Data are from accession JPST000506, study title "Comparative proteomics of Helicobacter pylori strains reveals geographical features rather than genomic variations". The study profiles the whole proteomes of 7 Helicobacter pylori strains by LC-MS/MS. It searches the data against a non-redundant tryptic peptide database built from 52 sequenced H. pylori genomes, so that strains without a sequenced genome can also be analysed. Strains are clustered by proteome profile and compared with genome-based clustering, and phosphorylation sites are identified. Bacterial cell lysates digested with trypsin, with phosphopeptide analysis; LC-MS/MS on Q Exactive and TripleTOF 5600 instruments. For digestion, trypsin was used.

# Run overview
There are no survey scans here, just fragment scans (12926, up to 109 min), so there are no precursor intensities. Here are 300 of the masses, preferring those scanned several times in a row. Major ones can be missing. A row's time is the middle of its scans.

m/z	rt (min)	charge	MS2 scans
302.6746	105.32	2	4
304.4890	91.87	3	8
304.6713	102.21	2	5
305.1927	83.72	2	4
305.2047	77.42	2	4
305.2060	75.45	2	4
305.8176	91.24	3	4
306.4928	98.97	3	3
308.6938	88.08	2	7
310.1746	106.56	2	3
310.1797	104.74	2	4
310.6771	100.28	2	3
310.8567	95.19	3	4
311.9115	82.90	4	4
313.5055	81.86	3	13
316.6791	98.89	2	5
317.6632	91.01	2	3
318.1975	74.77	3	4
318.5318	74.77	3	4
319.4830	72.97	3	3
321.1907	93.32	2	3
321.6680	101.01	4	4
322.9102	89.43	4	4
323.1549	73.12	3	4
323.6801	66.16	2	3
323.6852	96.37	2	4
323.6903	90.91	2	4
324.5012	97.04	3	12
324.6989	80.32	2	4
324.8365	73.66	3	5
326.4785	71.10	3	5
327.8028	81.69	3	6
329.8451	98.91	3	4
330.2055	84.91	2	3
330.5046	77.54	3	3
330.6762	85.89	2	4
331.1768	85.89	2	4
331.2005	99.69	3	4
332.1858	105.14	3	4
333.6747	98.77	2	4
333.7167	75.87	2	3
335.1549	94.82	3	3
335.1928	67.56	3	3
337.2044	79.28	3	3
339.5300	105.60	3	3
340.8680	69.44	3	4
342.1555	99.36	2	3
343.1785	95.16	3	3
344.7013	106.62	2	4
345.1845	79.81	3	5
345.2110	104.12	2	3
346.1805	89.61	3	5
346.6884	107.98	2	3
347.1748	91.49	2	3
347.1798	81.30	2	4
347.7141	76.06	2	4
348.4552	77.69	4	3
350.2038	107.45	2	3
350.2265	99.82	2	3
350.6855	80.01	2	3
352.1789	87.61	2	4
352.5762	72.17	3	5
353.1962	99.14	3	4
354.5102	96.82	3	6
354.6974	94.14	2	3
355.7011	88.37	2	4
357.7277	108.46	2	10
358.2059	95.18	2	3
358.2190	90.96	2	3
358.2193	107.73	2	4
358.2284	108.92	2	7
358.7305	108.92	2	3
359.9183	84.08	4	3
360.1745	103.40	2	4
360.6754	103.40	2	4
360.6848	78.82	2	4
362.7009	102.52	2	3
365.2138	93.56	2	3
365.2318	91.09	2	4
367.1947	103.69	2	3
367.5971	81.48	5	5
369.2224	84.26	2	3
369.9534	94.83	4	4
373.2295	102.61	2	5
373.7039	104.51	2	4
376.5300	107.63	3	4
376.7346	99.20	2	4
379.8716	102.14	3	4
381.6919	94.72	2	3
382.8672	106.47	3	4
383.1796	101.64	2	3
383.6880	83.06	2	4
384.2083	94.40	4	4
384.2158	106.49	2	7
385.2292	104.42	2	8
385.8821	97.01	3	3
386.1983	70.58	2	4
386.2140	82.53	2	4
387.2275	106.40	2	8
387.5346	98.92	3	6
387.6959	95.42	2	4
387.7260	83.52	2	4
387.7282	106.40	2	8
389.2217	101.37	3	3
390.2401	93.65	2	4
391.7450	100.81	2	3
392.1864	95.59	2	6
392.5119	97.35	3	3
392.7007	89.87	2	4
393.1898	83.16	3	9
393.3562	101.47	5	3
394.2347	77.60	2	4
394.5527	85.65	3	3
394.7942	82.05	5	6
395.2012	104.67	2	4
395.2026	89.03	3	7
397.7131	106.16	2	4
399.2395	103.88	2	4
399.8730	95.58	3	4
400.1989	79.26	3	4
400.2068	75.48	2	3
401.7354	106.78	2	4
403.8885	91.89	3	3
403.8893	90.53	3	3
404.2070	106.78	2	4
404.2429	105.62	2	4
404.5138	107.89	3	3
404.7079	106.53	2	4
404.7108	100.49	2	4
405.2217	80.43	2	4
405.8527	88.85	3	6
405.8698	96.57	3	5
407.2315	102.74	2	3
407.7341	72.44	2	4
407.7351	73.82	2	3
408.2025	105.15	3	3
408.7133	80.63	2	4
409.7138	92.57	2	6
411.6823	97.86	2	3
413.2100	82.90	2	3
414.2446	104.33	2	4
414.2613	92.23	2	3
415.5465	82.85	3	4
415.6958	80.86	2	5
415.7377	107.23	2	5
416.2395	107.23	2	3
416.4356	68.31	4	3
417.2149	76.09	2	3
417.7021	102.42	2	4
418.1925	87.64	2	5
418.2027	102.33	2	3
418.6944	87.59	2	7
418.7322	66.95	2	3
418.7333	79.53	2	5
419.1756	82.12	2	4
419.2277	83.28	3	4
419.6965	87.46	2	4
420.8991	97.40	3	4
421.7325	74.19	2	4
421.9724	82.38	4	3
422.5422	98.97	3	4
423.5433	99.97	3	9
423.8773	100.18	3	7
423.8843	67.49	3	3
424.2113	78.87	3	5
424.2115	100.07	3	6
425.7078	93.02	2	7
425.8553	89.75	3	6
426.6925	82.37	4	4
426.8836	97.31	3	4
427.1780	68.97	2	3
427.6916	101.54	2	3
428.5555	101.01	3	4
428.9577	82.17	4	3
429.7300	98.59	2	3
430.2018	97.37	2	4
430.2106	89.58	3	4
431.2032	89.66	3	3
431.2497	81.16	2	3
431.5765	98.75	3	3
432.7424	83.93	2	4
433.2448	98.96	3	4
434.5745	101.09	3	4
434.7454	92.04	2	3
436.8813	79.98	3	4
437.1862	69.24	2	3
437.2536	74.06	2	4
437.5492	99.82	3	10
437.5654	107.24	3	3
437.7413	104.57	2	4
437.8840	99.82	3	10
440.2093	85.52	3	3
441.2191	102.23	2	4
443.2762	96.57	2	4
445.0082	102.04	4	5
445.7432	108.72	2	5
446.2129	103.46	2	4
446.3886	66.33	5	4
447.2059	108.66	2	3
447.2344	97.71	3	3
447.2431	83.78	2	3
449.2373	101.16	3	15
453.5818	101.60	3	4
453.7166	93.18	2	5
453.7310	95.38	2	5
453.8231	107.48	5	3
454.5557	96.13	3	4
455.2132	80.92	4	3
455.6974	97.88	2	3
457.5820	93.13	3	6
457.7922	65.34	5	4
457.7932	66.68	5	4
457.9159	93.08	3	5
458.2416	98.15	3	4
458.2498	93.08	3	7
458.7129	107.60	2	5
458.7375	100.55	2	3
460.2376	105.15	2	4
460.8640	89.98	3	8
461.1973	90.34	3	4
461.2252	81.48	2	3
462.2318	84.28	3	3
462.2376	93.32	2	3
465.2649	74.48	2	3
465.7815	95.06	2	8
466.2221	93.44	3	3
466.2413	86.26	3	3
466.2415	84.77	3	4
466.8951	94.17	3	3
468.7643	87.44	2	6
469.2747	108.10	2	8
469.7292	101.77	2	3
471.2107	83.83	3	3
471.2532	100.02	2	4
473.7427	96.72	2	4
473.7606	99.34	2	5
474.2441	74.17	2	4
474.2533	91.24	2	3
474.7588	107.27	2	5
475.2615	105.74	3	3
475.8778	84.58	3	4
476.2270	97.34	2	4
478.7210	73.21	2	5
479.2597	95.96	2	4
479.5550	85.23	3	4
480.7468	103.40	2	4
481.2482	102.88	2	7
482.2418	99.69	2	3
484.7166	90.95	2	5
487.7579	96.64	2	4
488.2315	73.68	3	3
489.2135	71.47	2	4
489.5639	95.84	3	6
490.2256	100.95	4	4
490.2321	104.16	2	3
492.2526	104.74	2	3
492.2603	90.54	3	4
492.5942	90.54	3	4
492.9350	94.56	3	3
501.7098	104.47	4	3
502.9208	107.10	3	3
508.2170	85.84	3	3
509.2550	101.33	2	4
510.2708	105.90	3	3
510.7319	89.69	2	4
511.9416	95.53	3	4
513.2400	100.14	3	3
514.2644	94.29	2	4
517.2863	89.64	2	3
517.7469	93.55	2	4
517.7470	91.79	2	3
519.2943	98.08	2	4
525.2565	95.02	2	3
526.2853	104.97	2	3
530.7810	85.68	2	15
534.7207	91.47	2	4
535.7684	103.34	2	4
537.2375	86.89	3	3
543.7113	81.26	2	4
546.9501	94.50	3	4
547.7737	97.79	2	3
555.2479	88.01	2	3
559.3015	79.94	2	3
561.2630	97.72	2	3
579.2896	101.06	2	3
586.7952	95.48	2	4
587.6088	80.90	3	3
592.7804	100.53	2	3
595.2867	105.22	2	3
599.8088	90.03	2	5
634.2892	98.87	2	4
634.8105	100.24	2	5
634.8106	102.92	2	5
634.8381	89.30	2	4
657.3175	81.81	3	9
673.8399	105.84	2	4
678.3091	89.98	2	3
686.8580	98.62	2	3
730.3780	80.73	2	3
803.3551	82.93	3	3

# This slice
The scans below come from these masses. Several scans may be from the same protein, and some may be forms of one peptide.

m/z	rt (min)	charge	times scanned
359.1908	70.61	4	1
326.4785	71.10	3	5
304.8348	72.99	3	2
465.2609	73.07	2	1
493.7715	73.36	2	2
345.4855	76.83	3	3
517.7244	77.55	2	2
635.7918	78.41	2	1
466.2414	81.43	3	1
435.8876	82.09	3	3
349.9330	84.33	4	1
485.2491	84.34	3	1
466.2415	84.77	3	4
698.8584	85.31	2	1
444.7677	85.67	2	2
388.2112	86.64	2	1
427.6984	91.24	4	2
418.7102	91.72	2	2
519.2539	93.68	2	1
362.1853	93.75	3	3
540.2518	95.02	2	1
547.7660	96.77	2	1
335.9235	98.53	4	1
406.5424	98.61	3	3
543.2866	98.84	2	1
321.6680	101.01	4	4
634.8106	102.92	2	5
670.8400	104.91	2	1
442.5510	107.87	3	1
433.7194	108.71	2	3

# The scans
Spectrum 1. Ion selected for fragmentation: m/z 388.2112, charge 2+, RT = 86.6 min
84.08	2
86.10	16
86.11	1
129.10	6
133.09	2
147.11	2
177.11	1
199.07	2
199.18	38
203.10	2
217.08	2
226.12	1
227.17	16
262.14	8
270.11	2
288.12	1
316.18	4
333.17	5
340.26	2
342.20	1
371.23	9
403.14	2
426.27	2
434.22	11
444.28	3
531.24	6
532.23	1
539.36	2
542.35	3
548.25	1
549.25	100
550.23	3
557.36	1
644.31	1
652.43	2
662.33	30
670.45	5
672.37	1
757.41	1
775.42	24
First choice: LIDTADK
Estimated confidence: 99%
Fragment matches:
| m/z | ion |
|---|---|
| 147.11 | y1 |
| 262.14 | y2 |
| 333.17 | y3 |
| 434.22 | y4 |
| 549.25 | y5 |
| 662.33 | y6 |
| 227.17 | b2 |
| 342.20 | b3 |
| 129.10 | y1-H2O |
| 531.24 | y5-H2O |
| 644.31 | y6-H2O |
| 199.18 | a2 |
| 775.42 | precursor |
| 199.07 | int. DT-H2O |
| 217.08 | int. DT |
| 270.11 | int. DTA-H2O |
| 288.12 | int. DTA |
| 403.14 | int. DTAD |
| 86.10 | Imm-L/I |

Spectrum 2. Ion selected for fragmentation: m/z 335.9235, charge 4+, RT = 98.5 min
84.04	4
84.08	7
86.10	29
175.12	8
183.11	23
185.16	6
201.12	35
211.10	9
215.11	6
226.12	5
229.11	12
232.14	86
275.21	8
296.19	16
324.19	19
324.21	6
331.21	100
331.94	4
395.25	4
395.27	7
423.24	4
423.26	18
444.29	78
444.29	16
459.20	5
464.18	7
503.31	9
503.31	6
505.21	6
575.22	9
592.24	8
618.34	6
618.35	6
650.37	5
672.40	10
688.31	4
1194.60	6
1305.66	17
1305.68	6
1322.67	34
First choice: EQHESLNLDKK
Estimated confidence: 90%
Fragment matches:
| m/z | ion |
|---|---|
| 275.21 | y2 |
| 503.31 | y4 |
| 1194.60 | b10 |
| 84.04 | Imm-E-H2O |
| 86.10 | Imm-L/I |

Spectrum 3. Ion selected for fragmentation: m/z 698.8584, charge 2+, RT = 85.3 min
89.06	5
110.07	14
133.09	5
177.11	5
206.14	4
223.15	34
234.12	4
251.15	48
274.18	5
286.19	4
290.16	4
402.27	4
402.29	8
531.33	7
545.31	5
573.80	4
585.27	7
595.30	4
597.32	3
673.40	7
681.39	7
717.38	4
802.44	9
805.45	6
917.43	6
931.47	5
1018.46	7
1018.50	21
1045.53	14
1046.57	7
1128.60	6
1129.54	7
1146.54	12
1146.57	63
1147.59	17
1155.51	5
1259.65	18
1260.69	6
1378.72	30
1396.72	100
First choice: HLTNEEAAEVRK
Estimated confidence: 99%
Fragment matches:
| m/z | ion |
|---|---|
| 402.29 | y3 |
| 531.33 | y4 |
| 673.40 | y6 |
| 802.44 | y7 |
| 931.47 | y8 |
| 1045.53 | y9 |
| 1146.57 | y10 |
| 1259.65 | y11 |
| 251.15 | b2 |
| 286.19 | y2-NH3 |
| 1129.54 | y10-NH3 |
| 223.15 | a2 |
| 110.07 | Imm-H |

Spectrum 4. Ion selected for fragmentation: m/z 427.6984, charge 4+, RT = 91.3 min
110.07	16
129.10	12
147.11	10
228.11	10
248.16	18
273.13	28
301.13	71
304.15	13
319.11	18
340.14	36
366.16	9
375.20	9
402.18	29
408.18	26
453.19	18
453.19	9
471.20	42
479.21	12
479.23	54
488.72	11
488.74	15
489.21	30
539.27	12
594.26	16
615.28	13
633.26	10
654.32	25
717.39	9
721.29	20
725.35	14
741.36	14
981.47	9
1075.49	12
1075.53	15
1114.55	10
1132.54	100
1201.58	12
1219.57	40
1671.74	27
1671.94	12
First choice: HYTSSGVREPDAC[+57.0215]TK
Estimated confidence: 75%
Also possible: another sequence or form (25%)
Fragment matches:
| m/z | ion |
|---|---|
| 147.11 | y1 |
| 248.16 | y2 |
| 408.18 | y3 |
| 479.23 | y4 |
| 594.26 | y5 |
| 488.74 | y8++ |
| 1075.53 | y9 |
| 1132.54 | y10 |
| 1219.57 | y11 |
| 301.13 | b2 |
| 402.18 | b3 |
| 489.21 | b4 |
| 633.26 | b6 |
| 615.28 | b11++ |
| 1114.55 | y10-H2O |
| 1201.58 | y11-H2O |
| 471.20 | b4-H2O |
| 273.13 | a2 |
| 110.07 | Imm-H |

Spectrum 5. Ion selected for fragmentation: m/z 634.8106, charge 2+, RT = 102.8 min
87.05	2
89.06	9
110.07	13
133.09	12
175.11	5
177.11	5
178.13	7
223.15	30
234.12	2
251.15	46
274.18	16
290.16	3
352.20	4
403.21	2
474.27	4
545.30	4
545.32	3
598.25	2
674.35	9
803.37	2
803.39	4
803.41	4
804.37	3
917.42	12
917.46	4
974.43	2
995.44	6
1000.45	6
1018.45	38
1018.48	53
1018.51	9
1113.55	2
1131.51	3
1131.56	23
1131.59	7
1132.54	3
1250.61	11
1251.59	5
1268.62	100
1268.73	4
Against scan 3, this peptide measures about 128.10 Da lighter. Shared peaks include that scan's b2. Shifted by that mass: that scan's y3 to 274.18 (y2 here), y6 to 545.30 (y5 here), y7 to 674.35 (y6 here), y9 to 917.42 (y8 here), y10 to 1018.48 (y9 here).
First choice: HLTNEEAAEVR
Estimated confidence: 99%
Fragment matches:
| m/z | ion |
|---|---|
| 274.18 | y2 |
| 474.27 | y4 |
| 545.30 | y5 |
| 674.35 | y6 |
| 803.39 | y7 |
| 917.42 | y8 |
| 1018.48 | y9 |
| 1131.56 | y10 |
| 251.15 | b2 |
| 352.20 | b3 |
| 995.44 | b9 |
| 1000.45 | y9-H2O |
| 1113.55 | y10-H2O |
| 223.15 | a2 |
| 1268.62 | precursor |
| 110.07 | Imm-H |

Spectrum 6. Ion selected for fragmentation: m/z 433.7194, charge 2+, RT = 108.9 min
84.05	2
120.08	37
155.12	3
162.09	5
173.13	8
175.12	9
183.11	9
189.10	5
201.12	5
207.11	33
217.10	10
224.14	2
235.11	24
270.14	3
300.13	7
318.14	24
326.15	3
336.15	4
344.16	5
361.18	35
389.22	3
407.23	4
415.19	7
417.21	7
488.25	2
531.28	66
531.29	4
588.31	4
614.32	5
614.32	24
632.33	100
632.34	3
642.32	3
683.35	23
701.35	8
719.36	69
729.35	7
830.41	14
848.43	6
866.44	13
First choice: FSTVAGER
Estimated confidence: 99%
Fragment matches:
| m/z | ion |
|---|---|
| 175.12 | y1 |
| 361.18 | y3 |
| 531.29 | y5 |
| 632.34 | y6 |
| 719.36 | y7 |
| 235.11 | b2 |
| 336.15 | b3 |
| 344.16 | y3-NH3 |
| 415.19 | y4-NH3 |
| 614.32 | y6-H2O |
| 701.35 | y7-H2O |
| 217.10 | b2-H2O |
| 318.14 | b3-H2O |
| 417.21 | b4-H2O |
| 488.25 | b5-H2O |
| 207.11 | a2 |
| 866.44 | precursor |
| 173.13 | int. TV-CO |
| 183.11 | int. TV-H2O |
| 201.12 | int. TV |
| 120.08 | Imm-F |

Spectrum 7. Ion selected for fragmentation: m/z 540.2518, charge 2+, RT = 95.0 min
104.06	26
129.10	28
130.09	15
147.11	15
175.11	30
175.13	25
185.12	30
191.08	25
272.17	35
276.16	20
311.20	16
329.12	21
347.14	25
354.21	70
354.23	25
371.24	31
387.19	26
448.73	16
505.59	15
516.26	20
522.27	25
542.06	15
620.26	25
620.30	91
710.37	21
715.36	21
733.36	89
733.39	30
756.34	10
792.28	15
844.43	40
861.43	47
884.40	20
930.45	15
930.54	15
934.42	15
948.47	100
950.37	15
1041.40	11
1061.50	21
First choice: MSQLSQEEK
Estimated confidence: 99%
Fragment matches:
| m/z | ion |
|---|---|
| 147.11 | y1 |
| 276.16 | y2 |
| 620.30 | y5 |
| 733.36 | y6 |
| 861.43 | y7 |
| 948.47 | y8 |
| 347.14 | b3 |
| 129.10 | y1-H2O |
| 387.19 | y3-H2O |
| 715.36 | y6-H2O |
| 930.45 | y8-H2O |
| 329.12 | b3-H2O |
| 191.08 | a2 |

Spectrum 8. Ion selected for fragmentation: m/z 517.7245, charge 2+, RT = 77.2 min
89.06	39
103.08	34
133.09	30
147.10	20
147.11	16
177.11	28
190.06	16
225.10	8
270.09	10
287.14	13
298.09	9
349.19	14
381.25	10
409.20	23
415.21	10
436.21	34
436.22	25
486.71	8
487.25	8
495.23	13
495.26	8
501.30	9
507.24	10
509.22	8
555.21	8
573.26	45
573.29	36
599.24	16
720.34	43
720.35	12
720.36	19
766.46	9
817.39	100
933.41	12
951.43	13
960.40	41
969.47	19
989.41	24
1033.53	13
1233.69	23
First choice: [+57.0215]-C[+57.0215]PFHSSSR
Estimated confidence: 90%
Fragment matches:
| m/z | ion |
|---|---|
| 349.19 | y3 |
| 436.21 | y4 |
| 287.14 | y5++ |
| 720.34 | y6 |
| 817.39 | y7 |
| 409.20 | y7++ |
| 599.24 | b4 |
| 190.06 | a1 |
| 509.22 | precursor-NH3++ |

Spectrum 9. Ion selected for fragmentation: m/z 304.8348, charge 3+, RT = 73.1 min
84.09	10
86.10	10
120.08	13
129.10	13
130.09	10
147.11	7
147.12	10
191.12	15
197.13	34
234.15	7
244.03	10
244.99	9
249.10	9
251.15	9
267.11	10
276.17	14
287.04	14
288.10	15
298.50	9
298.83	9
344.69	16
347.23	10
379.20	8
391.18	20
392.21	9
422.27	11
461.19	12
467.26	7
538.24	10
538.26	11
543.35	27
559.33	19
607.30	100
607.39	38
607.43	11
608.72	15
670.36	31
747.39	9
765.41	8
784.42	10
First choice: [-17.0265]-QLEHFKK
Estimated confidence: 98%
Fragment matches:
| m/z | ion |
|---|---|
| 147.12 | y1 |
| 422.27 | y3 |
| 559.33 | y4 |
| 344.69 | y5++ |
| 129.10 | y1-H2O |
| 130.09 | y1-NH3 |
| 670.36 | y5-H2O |
| 197.13 | a2 |
| 298.83 | precursor-H2O+++ |
| 86.10 | Imm-L/I |
| 120.08 | Imm-F |

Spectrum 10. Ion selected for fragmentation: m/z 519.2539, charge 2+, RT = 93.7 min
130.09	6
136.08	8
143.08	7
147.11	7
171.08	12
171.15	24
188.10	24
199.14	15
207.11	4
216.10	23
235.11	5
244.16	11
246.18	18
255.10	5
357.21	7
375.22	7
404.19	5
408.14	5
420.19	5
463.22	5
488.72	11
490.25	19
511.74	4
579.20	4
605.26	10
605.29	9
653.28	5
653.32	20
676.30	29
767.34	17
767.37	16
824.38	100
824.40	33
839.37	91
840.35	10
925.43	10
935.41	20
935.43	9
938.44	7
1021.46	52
First choice: VVYANSC[+57.0215]PK
Estimated confidence: 99%
Fragment matches:
| m/z | ion |
|---|---|
| 147.11 | y1 |
| 244.16 | y2 |
| 676.30 | y6 |
| 839.37 | y7 |
| 420.19 | y7++ |
| 938.44 | y8 |
| 199.14 | b2 |
| 130.09 | y1-NH3 |
| 171.15 | a2 |
| 136.08 | Imm-Y |
Further peaks fit a co-eluting peptide: NTGNYDEVK, 2+, precursor 520.23. Ions: b2 216.10, y4 490.25, y5 653.32, y7 824.38, y8 925.43

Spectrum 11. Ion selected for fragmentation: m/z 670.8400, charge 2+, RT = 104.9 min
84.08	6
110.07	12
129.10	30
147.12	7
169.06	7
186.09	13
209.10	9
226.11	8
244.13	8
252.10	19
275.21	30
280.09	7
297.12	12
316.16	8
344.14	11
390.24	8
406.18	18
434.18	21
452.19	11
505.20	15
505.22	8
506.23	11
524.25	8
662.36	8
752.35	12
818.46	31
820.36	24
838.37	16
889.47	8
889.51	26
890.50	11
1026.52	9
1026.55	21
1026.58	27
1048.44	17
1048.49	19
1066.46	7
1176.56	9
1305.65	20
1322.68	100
First choice: E[+57.0215]QHASLDLDKK
Estimated confidence: 55%
Also possible: [+57.0215]-EQHASLDLDKK (20%); another sequence or form (25%)
Positional isomers that this scan does not fully resolve.
Fragment matches (top candidate):
| m/z | ion |
|---|---|
| 275.21 | y2 |
| 390.24 | y3 |
| 818.46 | y7 |
| 889.51 | y8 |
| 1026.55 | y9 |
| 452.19 | b3 |
| 838.37 | b7 |
| 1066.46 | b9 |
| 129.10 | y1-H2O |
| 297.12 | b2-H2O |
| 434.18 | b3-H2O |
| 505.22 | b4-H2O |
| 820.36 | b7-H2O |
| 1048.49 | b9-H2O |
| 1176.56 | b10-H2O |
| 84.08 | Imm-K-NH3 |
| 110.07 | Imm-H |

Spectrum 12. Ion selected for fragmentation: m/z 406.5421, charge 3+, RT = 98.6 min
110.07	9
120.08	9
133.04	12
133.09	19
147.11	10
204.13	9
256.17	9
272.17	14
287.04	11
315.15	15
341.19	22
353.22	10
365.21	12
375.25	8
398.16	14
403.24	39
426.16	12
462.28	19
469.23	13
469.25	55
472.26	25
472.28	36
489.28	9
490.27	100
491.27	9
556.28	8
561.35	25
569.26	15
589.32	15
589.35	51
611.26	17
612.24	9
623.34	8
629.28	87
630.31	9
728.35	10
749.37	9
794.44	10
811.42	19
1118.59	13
First choice: RVFSVC[+57.0215]GAHGK
Estimated confidence: 99%
Fragment matches:
| m/z | ion |
|---|---|
| 147.11 | y1 |
| 204.13 | y2 |
| 341.19 | y3 |
| 469.25 | y5 |
| 629.28 | y6 |
| 315.15 | y6++ |
| 728.35 | y7 |
| 403.24 | b3 |
| 490.27 | b4 |
| 589.35 | b5 |
| 749.37 | b6 |
| 472.28 | b4-H2O |
| 375.25 | a3 |
| 462.28 | a4 |
| 426.16 | int. C[+57.0215]GAH |
| 110.07 | Imm-H |
| 120.08 | Imm-F |

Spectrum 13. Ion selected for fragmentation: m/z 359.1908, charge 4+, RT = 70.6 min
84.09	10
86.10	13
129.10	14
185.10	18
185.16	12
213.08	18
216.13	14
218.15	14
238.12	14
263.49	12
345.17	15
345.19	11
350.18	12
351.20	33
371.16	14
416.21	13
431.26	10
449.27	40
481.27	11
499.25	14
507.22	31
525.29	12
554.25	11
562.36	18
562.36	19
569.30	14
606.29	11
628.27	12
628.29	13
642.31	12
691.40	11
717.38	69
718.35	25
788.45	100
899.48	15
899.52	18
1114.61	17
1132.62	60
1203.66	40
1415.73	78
First choice: ETASKEPEISSKK
Estimated confidence: 99%
Fragment matches:
| m/z | ion |
|---|---|
| 449.27 | y4 |
| 562.36 | y5 |
| 691.40 | y6 |
| 788.45 | y7 |
| 263.49 | y7+++ |
| 1132.62 | y10 |
| 1203.66 | y11 |
| 129.10 | y1-H2O |
| 431.26 | y4-H2O |
| 216.13 | y4-H2O++ |
| 899.48 | y8-H2O |
| 1114.61 | y10-H2O |
| 213.08 | b2-H2O |
| 371.16 | b4-H2O |
| 499.25 | b5-H2O |
| 628.29 | b6-H2O |
| 717.38 | precursor++ |
| 416.21 | int. ASKE |
| 86.10 | Imm-L/I |

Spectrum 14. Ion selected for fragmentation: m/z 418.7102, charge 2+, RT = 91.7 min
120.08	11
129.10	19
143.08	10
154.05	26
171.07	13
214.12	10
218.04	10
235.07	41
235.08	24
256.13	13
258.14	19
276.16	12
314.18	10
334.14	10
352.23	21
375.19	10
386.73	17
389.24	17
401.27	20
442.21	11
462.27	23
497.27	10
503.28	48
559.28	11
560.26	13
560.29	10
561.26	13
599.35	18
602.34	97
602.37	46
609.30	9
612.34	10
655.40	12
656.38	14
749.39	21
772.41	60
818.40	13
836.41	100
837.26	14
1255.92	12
First choice: SM[+15.9949]VNLEK
Estimated confidence: 99%
Fragment matches:
| m/z | ion |
|---|---|
| 276.16 | y2 |
| 389.24 | y3 |
| 503.28 | y4 |
| 602.34 | y5 |
| 749.39 | y6 |
| 375.19 | y6++ |
| 334.14 | b3 |
| 561.26 | b5 |
| 129.10 | y1-H2O |
| 258.14 | y2-H2O |
| 497.27 | b5-CH4SO |
| 836.41 | precursor |

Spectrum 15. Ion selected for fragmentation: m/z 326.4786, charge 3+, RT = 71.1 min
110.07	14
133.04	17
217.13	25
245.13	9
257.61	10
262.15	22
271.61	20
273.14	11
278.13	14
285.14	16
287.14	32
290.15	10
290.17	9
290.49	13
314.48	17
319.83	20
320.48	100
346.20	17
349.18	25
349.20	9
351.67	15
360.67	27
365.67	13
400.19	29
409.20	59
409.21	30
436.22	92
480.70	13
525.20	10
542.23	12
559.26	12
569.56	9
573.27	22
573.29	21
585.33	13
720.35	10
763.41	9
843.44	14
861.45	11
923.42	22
Against scan 8, the neutral mass is about 57.02 Da lighter. Shared peaks include that scan's y3, y4, y5++, y6 and y7++. Moved by the same mass: scan 8's b4 to 542.23.
First choice: C[+57.0215]PFHSSSR
Estimated confidence: 99%
Fragment matches:
| m/z | ion |
|---|---|
| 262.15 | y2 |
| 349.18 | y3 |
| 436.22 | y4 |
| 573.27 | y5 |
| 287.14 | y5++ |
| 720.35 | y6 |
| 360.67 | y6++ |
| 409.20 | y7++ |
| 542.23 | b4 |
| 271.61 | b4++ |
| 245.13 | y2-NH3 |
| 278.13 | y5-H2O++ |
| 351.67 | y6-H2O++ |
| 400.19 | y7-H2O++ |
| 133.04 | a1 |
| 320.48 | precursor-H2O+++ |
| 285.14 | int. FH |
| 110.07 | Imm-H |

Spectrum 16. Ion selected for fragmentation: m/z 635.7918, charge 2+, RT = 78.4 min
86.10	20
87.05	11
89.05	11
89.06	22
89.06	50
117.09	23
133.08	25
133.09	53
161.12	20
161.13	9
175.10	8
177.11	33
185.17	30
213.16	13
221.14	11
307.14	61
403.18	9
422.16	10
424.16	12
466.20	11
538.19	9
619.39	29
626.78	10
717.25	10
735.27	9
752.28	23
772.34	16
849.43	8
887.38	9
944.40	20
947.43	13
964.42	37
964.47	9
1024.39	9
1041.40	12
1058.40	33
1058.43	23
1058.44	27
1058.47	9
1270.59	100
First choice: LVNGDHNVDC[+57.0215]K
Estimated confidence: 99%
Fragment matches:
| m/z | ion |
|---|---|
| 307.14 | y2 |
| 772.34 | y6 |
| 887.38 | y7 |
| 944.40 | y8 |
| 1058.43 | y9 |
| 213.16 | b2 |
| 849.43 | b8 |
| 1041.40 | y9-NH3 |
| 947.43 | b9-NH3 |
| 185.17 | a2 |
| 626.78 | precursor-H2O++ |
| 1270.59 | precursor |
| 424.16 | int. NGDH |

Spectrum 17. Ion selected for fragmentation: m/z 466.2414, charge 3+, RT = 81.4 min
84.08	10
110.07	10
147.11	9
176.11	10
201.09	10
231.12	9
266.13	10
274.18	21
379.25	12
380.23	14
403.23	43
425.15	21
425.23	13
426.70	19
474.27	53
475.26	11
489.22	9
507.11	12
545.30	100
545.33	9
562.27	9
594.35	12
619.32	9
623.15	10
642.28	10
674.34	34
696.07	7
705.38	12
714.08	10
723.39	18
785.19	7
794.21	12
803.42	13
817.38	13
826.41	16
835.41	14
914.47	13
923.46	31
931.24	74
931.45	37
Relative to scan 5, the neutral mass is about 128.10 Da heavier. The peaks in common include that scan's y4, y5 and y6. Shifted by that mass: scan 5's b2 to 379.25 (b3 here).
First choice: KHLTNEEAAEVR
Estimated confidence: 99%
Fragment matches:
| m/z | ion |
|---|---|
| 403.23 | y3 |
| 474.27 | y4 |
| 545.30 | y5 |
| 674.34 | y6 |
| 379.25 | b3 |
| 723.39 | b6 |
| 923.46 | b8 |
| 562.27 | b10++ |
| 705.38 | b6-H2O |
| 835.41 | b7-NH3 |

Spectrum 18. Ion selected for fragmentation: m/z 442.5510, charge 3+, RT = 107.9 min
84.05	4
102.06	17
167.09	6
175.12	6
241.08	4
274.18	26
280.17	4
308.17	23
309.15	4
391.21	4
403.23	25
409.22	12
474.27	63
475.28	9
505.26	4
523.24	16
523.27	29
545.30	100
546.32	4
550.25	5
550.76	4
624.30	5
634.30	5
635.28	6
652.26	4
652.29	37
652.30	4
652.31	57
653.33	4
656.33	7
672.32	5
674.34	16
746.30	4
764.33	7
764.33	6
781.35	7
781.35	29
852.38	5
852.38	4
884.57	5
First choice: [+57.0215]-HLTNEEAAEVR
Estimated confidence: 40%
Also possible: H[+57.0215]LTNEEAAEVR (30%); another sequence or form (30%)
Positional isomers that this scan does not fully resolve.
Fragment matches (top candidate):
| m/z | ion |
|---|---|
| 175.12 | y1 |
| 274.18 | y2 |
| 403.23 | y3 |
| 474.27 | y4 |
| 545.30 | y5 |
| 674.34 | y6 |
| 308.17 | b2 |
| 409.22 | b3 |
| 523.27 | b4 |
| 652.30 | b5 |
| 781.35 | b6 |
| 852.38 | b7 |
| 656.33 | y6-H2O |
| 391.21 | b3-H2O |
| 505.26 | b4-H2O |
| 634.30 | b5-H2O |
| 635.28 | b5-NH3 |
| 764.33 | b6-NH3 |
| 280.17 | a2 |

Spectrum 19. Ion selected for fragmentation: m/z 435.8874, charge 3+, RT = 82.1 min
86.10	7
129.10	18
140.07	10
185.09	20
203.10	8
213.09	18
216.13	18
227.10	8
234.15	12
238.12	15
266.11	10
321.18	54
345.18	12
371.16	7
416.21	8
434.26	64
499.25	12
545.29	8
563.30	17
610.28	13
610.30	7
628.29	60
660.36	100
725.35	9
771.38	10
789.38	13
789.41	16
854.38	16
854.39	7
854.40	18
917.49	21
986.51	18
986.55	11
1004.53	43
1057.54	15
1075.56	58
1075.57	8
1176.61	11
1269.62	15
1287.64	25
Against scan 13, the neutral mass is about 128.09 Da lighter. Moved by the same mass: that scan's y4 to 321.18 (y3 here), y5 to 434.26 (y4 here), y6 to 563.30 (y5 here), y7 to 660.36 (y6 here), y10 to 1004.53 (y9 here).
First choice: ETASKEPEISSK
Estimated confidence: 99%
Fragment matches:
| m/z | ion |
|---|---|
| 234.15 | y2 |
| 321.18 | y3 |
| 434.26 | y4 |
| 563.30 | y5 |
| 660.36 | y6 |
| 917.49 | y8 |
| 1004.53 | y9 |
| 1075.56 | y10 |
| 1176.61 | y11 |
| 129.10 | y1-H2O |
| 216.13 | y2-H2O |
| 545.29 | y5-H2O |
| 771.38 | y7-H2O |
| 986.51 | y9-H2O |
| 1057.54 | y10-H2O |
| 213.09 | b2-H2O |
| 371.16 | b4-H2O |
| 499.25 | b5-H2O |
| 628.29 | b6-H2O |
| 725.35 | b7-H2O |
| 854.39 | b8-H2O |
| 203.10 | a2 |
| 227.10 | int. EP |
| 345.18 | int. SKE |

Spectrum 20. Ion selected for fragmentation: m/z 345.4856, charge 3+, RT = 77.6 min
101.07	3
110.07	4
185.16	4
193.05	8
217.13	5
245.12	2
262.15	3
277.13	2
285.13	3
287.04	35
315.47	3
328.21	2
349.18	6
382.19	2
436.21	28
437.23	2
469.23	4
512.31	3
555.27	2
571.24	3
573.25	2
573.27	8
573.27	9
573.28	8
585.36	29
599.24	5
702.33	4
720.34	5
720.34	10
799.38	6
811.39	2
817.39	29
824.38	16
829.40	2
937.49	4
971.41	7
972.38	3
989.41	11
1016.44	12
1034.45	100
Same neutral mass as scan 8, at another charge and at about the same time. Recurring here: scan 8's b4, y4, y6 and y7.
First choice: [+57.0215]-C[+57.0215]PFHSSSR
Estimated confidence: 90%
Fragment matches:
| m/z | ion |
|---|---|
| 262.15 | y2 |
| 436.21 | y4 |
| 573.27 | y5 |
| 720.34 | y6 |
| 817.39 | y7 |
| 599.24 | b4 |
| 245.12 | y2-NH3 |
| 555.27 | y5-H2O |
| 702.33 | y6-H2O |
| 799.38 | y7-H2O |
| 571.24 | a4 |
| 1034.45 | precursor |
| 382.19 | int. PFH |
| 110.07 | Imm-H |

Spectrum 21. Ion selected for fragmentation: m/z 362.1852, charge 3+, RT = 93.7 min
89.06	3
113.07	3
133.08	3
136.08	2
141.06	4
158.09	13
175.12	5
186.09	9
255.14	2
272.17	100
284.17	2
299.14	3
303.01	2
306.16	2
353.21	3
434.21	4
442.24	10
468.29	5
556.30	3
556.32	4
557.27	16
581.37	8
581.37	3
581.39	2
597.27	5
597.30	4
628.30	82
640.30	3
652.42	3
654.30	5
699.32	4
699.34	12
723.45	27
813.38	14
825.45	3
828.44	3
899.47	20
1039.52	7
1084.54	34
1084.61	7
First choice: [+57.0215]-GAADAVRDPR
Estimated confidence: 30%
Also possible: another sequence or form (70%)
Fragment matches:
| m/z | ion |
|---|---|
| 175.12 | y1 |
| 272.17 | y2 |
| 828.44 | y7 |
| 899.47 | y8 |
| 186.09 | b2 |
| 813.38 | b8 |
| 255.14 | y2-NH3 |
| 158.09 | a2 |
| 1084.54 | precursor |

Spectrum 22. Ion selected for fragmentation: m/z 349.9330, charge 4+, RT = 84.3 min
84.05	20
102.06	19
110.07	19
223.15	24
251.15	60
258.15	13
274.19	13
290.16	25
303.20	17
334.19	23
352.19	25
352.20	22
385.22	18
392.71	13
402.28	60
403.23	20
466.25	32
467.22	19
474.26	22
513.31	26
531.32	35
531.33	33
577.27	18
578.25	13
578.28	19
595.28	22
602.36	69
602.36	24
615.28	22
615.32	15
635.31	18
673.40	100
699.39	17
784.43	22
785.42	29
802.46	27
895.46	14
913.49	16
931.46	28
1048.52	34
Same neutral mass as scan 3, at another charge. Recurring here: scan 3's b2, y3, y4, y6 and y7.
First choice: HLTNEEAAEVRK
Estimated confidence: 99%
Fragment matches:
| m/z | ion |
|---|---|
| 402.28 | y3 |
| 531.32 | y4 |
| 602.36 | y5 |
| 673.40 | y6 |
| 802.46 | y7 |
| 466.25 | y8++ |
| 251.15 | b2 |
| 352.20 | b3 |
| 595.28 | b5 |
| 513.31 | y4-H2O |
| 784.43 | y7-H2O |
| 785.42 | y7-NH3 |
| 913.49 | y8-H2O |
| 334.19 | b3-H2O |
| 577.27 | b5-H2O |
| 223.15 | a2 |
| 385.22 | int. EVR |
| 110.07 | Imm-H |

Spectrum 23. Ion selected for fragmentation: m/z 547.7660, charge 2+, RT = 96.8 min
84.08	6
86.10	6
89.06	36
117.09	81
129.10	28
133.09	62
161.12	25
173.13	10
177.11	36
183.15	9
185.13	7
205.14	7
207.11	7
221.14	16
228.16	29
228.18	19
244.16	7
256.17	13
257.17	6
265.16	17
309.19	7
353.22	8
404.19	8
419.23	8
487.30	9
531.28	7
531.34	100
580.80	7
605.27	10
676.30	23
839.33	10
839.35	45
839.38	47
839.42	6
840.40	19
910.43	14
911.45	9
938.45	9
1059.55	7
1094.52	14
Against scan 10, the neutral mass is about 57.02 Da heavier. Shared peaks include that scan's y6, y7 and y8. Moved by the same mass: scan 10's b2 to 256.17.
First choice: [+57.0215]-VVYANSC[+57.0215]PK
Estimated confidence: 85%
Also possible: another sequence or form (15%)
Fragment matches:
| m/z | ion |
|---|---|
| 404.19 | y3 |
| 605.27 | y5 |
| 676.30 | y6 |
| 839.38 | y7 |
| 938.45 | y8 |
| 256.17 | b2 |
| 419.23 | b3 |
| 129.10 | a1 |
| 228.18 | a2 |

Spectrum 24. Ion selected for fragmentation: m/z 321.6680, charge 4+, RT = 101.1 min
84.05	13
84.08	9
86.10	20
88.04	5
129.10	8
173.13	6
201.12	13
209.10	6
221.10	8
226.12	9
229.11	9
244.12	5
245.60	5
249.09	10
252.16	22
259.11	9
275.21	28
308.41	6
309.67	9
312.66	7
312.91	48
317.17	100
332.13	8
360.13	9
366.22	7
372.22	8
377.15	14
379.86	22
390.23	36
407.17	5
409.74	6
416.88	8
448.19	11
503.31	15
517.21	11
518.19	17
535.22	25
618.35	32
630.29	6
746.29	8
First choice: EQHASLDLDKK
Estimated confidence: 99%
Fragment matches:
| m/z | ion |
|---|---|
| 275.21 | y2 |
| 390.23 | y3 |
| 503.31 | y4 |
| 252.16 | y4++ |
| 618.35 | y5 |
| 309.67 | y5++ |
| 366.22 | y6++ |
| 409.74 | y7++ |
| 129.10 | y1-H2O |
| 372.22 | y3-H2O |
| 377.15 | b3-H2O |
| 448.19 | b4-H2O |
| 535.22 | b5-H2O |
| 317.17 | precursor-H2O++++ |
| 173.13 | int. SL-CO |
| 201.12 | int. SL |
| 229.11 | int. LD |

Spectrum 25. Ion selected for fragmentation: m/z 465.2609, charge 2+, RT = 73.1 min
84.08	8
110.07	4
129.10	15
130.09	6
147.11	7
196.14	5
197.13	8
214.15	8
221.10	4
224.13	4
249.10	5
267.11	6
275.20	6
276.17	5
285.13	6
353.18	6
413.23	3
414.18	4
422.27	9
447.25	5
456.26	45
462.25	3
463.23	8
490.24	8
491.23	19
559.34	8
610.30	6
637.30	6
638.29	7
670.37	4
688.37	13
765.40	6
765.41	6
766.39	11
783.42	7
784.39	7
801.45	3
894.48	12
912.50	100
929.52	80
Compared with scan 9, the neutral mass is about 17.02 Da heavier. Shared peaks include that scan's y1, y3 and y4.
First choice: QLEHFKK
Estimated confidence: 99%
Fragment matches:
| m/z | ion |
|---|---|
| 147.11 | y1 |
| 275.20 | y2 |
| 422.27 | y3 |
| 559.34 | y4 |
| 688.37 | y5 |
| 801.45 | y6 |
| 130.09 | y1-NH3 |
| 224.13 | b2-H2O |
| 353.18 | b3-H2O |
| 490.24 | b4-H2O |
| 491.23 | b4-NH3 |
| 637.30 | b5-H2O |
| 638.29 | b5-NH3 |
| 765.41 | b6-H2O |
| 766.39 | b6-NH3 |
| 214.15 | a2 |
| 456.26 | precursor-H2O++ |
| 929.52 | precursor |
| 413.23 | int. HFK |
| 414.18 | int. EHF |

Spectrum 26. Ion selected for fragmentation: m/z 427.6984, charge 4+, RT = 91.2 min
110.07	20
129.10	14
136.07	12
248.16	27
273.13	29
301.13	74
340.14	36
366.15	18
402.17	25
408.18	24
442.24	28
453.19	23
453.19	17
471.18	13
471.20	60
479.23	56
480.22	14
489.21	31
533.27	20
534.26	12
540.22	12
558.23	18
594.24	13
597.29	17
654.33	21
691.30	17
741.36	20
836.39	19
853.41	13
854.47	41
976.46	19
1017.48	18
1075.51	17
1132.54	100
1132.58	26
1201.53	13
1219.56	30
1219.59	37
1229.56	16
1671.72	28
First choice: HYTSSGVREPDAC[+57.0215]TK
Estimated confidence: 75%
Also possible: another sequence or form (25%)
Fragment matches:
| m/z | ion |
|---|---|
| 248.16 | y2 |
| 408.18 | y3 |
| 479.23 | y4 |
| 594.24 | y5 |
| 691.30 | y6 |
| 976.46 | y8 |
| 1075.51 | y9 |
| 1132.54 | y10 |
| 1219.56 | y11 |
| 301.13 | b2 |
| 402.17 | b3 |
| 489.21 | b4 |
| 1017.48 | b9 |
| 1229.56 | b11 |
| 480.22 | y8-NH3++ |
| 1201.53 | y11-H2O |
| 471.20 | b4-H2O |
| 558.23 | b5-H2O |
| 273.13 | a2 |
| 442.24 | int. GVRE |
| 110.07 | Imm-H |
| 136.07 | Imm-Y |

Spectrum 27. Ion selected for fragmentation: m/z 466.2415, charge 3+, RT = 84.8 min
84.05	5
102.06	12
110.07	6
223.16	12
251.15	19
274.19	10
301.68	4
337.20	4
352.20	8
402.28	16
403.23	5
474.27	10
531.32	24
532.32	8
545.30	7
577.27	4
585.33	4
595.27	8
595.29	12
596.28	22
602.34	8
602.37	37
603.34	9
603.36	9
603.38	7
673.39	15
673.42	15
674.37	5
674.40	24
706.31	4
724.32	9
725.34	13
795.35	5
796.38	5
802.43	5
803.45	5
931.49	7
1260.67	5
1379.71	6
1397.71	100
The same neutral mass as scan 22, in a different charge state and at about the same time. Recurring here: that scan's b2, b3, b5, y3, y4, y5 and y6.
First choice: HLTNEEAAEVRK
Estimated confidence: 99%
Fragment matches:
| m/z | ion |
|---|---|
| 402.28 | y3 |
| 531.32 | y4 |
| 602.37 | y5 |
| 301.68 | y5++ |
| 673.39 | y6 |
| 337.20 | y6++ |
| 802.43 | y7 |
| 931.49 | y8 |
| 251.15 | b2 |
| 352.20 | b3 |
| 595.29 | b5 |
| 724.32 | b6 |
| 585.33 | y5-NH3 |
| 577.27 | b5-H2O |
| 706.31 | b6-H2O |
| 223.16 | a2 |
| 102.06 | Imm-E |
| 110.07 | Imm-H |

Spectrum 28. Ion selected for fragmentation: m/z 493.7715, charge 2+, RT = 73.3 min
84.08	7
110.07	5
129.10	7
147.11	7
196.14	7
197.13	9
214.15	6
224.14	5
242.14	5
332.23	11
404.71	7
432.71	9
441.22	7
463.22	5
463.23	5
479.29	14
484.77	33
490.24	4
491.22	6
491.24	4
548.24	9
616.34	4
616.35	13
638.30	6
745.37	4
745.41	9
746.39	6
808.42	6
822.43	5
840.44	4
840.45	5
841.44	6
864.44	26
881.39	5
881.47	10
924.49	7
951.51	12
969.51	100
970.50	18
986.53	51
Relative to scan 25, this peptide measures about 57.02 Da heavier. The peaks in common include scan 25's y1. Shifted by that mass: that scan's y2 to 332.23, y3 to 479.29, y4 to 616.35, y5 to 745.41.
First choice: QLEHFK[+57.0215]K
Estimated confidence: 90%
Fragment matches:
| m/z | ion |
|---|---|
| 147.11 | y1 |
| 332.23 | y2 |
| 479.29 | y3 |
| 616.35 | y4 |
| 745.41 | y5 |
| 840.44 | b6 |
| 224.14 | b2-H2O |
| 490.24 | b4-H2O |
| 491.22 | b4-NH3 |
| 638.30 | b5-NH3 |
| 822.43 | b6-H2O |
| 214.15 | a2 |
| 484.77 | precursor-H2O++ |
| 986.53 | precursor |
| 110.07 | Imm-H |

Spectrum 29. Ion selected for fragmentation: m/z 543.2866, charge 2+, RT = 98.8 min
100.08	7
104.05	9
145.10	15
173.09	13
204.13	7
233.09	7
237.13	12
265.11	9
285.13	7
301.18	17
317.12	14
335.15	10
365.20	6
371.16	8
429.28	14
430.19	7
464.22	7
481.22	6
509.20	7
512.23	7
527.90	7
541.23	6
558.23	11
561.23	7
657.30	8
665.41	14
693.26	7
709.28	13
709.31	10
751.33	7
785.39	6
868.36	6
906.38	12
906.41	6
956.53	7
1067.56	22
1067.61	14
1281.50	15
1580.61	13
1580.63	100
First choice: EYQHVKPGK
Estimated confidence: 99%
Fragment matches:
| m/z | ion |
|---|---|
| 204.13 | y2 |
| 301.18 | y3 |
| 429.28 | y4 |
| 665.41 | y6 |
| 956.53 | y8 |
| 558.23 | b4 |
| 657.30 | b5 |
| 785.39 | b6 |

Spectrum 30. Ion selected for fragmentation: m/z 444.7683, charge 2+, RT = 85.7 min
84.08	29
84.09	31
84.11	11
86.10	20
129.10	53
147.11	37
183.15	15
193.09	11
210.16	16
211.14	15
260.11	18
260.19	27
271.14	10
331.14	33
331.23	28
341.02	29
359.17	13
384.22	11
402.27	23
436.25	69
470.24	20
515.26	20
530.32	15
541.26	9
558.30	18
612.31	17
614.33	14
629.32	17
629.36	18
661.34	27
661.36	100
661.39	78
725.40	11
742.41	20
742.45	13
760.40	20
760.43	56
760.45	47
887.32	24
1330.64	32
First choice: KVMQAALK
Estimated confidence: 99%
Fragment matches:
| m/z | ion |
|---|---|
| 147.11 | y1 |
| 260.19 | y2 |
| 331.23 | y3 |
| 402.27 | y4 |
| 530.32 | y5 |
| 661.36 | y6 |
| 760.43 | y7 |
| 558.30 | b5 |
| 629.36 | b6 |
| 742.41 | b7 |
| 129.10 | y1-H2O |
| 210.16 | b2-H2O |
| 211.14 | b2-NH3 |
| 470.24 | b4-NH3 |
| 271.14 | b5-NH3++ |
| 612.31 | b6-NH3 |
| 725.40 | b7-NH3 |
| 436.25 | precursor-NH3++ |
| 331.14 | int. MQA |
| 359.17 | int. VMQ |
| 384.22 | int. QAAL |
| 84.08 | Imm-K-NH3 |
| 86.10 | Imm-L/I |

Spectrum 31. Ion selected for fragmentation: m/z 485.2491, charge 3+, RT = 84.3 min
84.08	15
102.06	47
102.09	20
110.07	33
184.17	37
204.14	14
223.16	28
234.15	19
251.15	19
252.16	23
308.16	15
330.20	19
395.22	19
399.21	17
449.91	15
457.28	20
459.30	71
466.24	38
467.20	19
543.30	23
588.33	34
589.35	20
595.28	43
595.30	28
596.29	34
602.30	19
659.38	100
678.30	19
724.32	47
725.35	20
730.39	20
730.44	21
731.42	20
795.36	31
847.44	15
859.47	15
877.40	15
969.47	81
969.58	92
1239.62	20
First choice: HLTNEEAAEVRK[+57.0215]
Estimated confidence: 30%
Also possible: HLTNEEAAE[+57.0215]VRK (5%); another sequence or form (65%)
Positional isomers that this scan does not fully resolve.
Fragment matches (top candidate):
| m/z | ion |
|---|---|
| 459.30 | y3 |
| 588.33 | y4 |
| 659.38 | y5 |
| 330.20 | y5++ |
| 859.47 | y7 |
| 602.30 | y10++ |
| 251.15 | b2 |
| 466.24 | b4 |
| 595.28 | b5 |
| 724.32 | b6 |
| 795.36 | b7 |
| 223.16 | a2 |
| 110.07 | Imm-H |

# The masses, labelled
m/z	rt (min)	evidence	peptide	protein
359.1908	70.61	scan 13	ETASKEPEISSKK	Sodium:calcium antiporter (A0ABD7CBC3)
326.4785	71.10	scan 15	C[+57.0215]PFHSSSR	katA
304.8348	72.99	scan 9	[-17.0265]-QLEHFKK	katA
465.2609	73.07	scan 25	QLEHFKK	katA
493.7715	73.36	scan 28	QLEHFK[+57.0215]K	katA
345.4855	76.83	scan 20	[+57.0215]-C[+57.0215]PFHSSSR	katA
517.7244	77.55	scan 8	[+57.0215]-C[+57.0215]PFHSSSR	katA
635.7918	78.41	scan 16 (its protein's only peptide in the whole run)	LVNGDHNVDC[+57.0215]K	Alkylphosphonate utilization protein (A0ABD7CCA4) (rests on one peptide)
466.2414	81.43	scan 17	KHLTNEEAAEVR	katA
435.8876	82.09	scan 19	ETASKEPEISSK	Sodium:calcium antiporter (A0ABD7CBC3)
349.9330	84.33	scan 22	HLTNEEAAEVRK	katA
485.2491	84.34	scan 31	HLTNEEAAEVRK[+57.0215] (only a guess)	katA, if the peptide is right
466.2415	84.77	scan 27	HLTNEEAAEVRK	katA
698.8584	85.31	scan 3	HLTNEEAAEVRK	katA
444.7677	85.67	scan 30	KVMQAALK	rpsC
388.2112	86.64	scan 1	LIDTADK	gyrA
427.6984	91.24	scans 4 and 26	HYTSSGVREPDAC[+57.0215]TK (uncertain)	-
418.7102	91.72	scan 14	SM[+15.9949]VNLEK	Sodium:calcium antiporter (A0ABD7CBC3)
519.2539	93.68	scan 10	VVYANSC[+57.0215]PK	gyrA
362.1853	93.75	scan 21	[+57.0215]-GAADAVRDPR (only a guess)	a variant or close relative of katA, if the peptide is right
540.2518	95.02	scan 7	MSQLSQEEK	Peptidase M23 (A0A2A6XGI0)
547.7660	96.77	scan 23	[+57.0215]-VVYANSC[+57.0215]PK	gyrA
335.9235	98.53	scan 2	EQHESLNLDKK	a variant or close relative of rplI
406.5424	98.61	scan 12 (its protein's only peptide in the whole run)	RVFSVC[+57.0215]GAHGK	murC (rests on one peptide)
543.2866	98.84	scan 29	EYQHVKPGK	efp
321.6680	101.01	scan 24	EQHASLDLDKK	rplI
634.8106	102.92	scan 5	HLTNEEAAEVR	katA
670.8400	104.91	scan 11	E[+57.0215]QHASLDLDKK (uncertain)	rplI, if the peptide is right
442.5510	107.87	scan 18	[+57.0215]-HLTNEEAAEVR (only a guess)	katA, if the peptide is right
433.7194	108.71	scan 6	FSTVAGER	katA

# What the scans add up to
- Scans 1, 10 and 23: 2 peptides of DNA gyrase subunit A (gyrA, A0A6S6PDX9). These scans cover residues 795-810 of its 827 residues.
- Scans 2 and 24: 2 peptides of Large ribosomal subunit protein bL9 (rplI, A0AB37UXW9) or of its close relatives. Scan 11 may belong here too.
- Scans 3, 5, 6, 8, 9, 15, 17, 20, 22, 25, 27 and 28: 6 peptides of Catalase (katA, P77872). These scans cover residues 94-101, 224-236, 361-368 and 464-470 of its 505 residues. Scans 18, 21 and 31 may belong here too.
- Scans 13, 14 and 19: 3 peptides of Sodium:calcium antiporter (HGK51_00605, A0ABD7CBC3). These scans cover residues 52-58 and 238-250 of its 289 residues.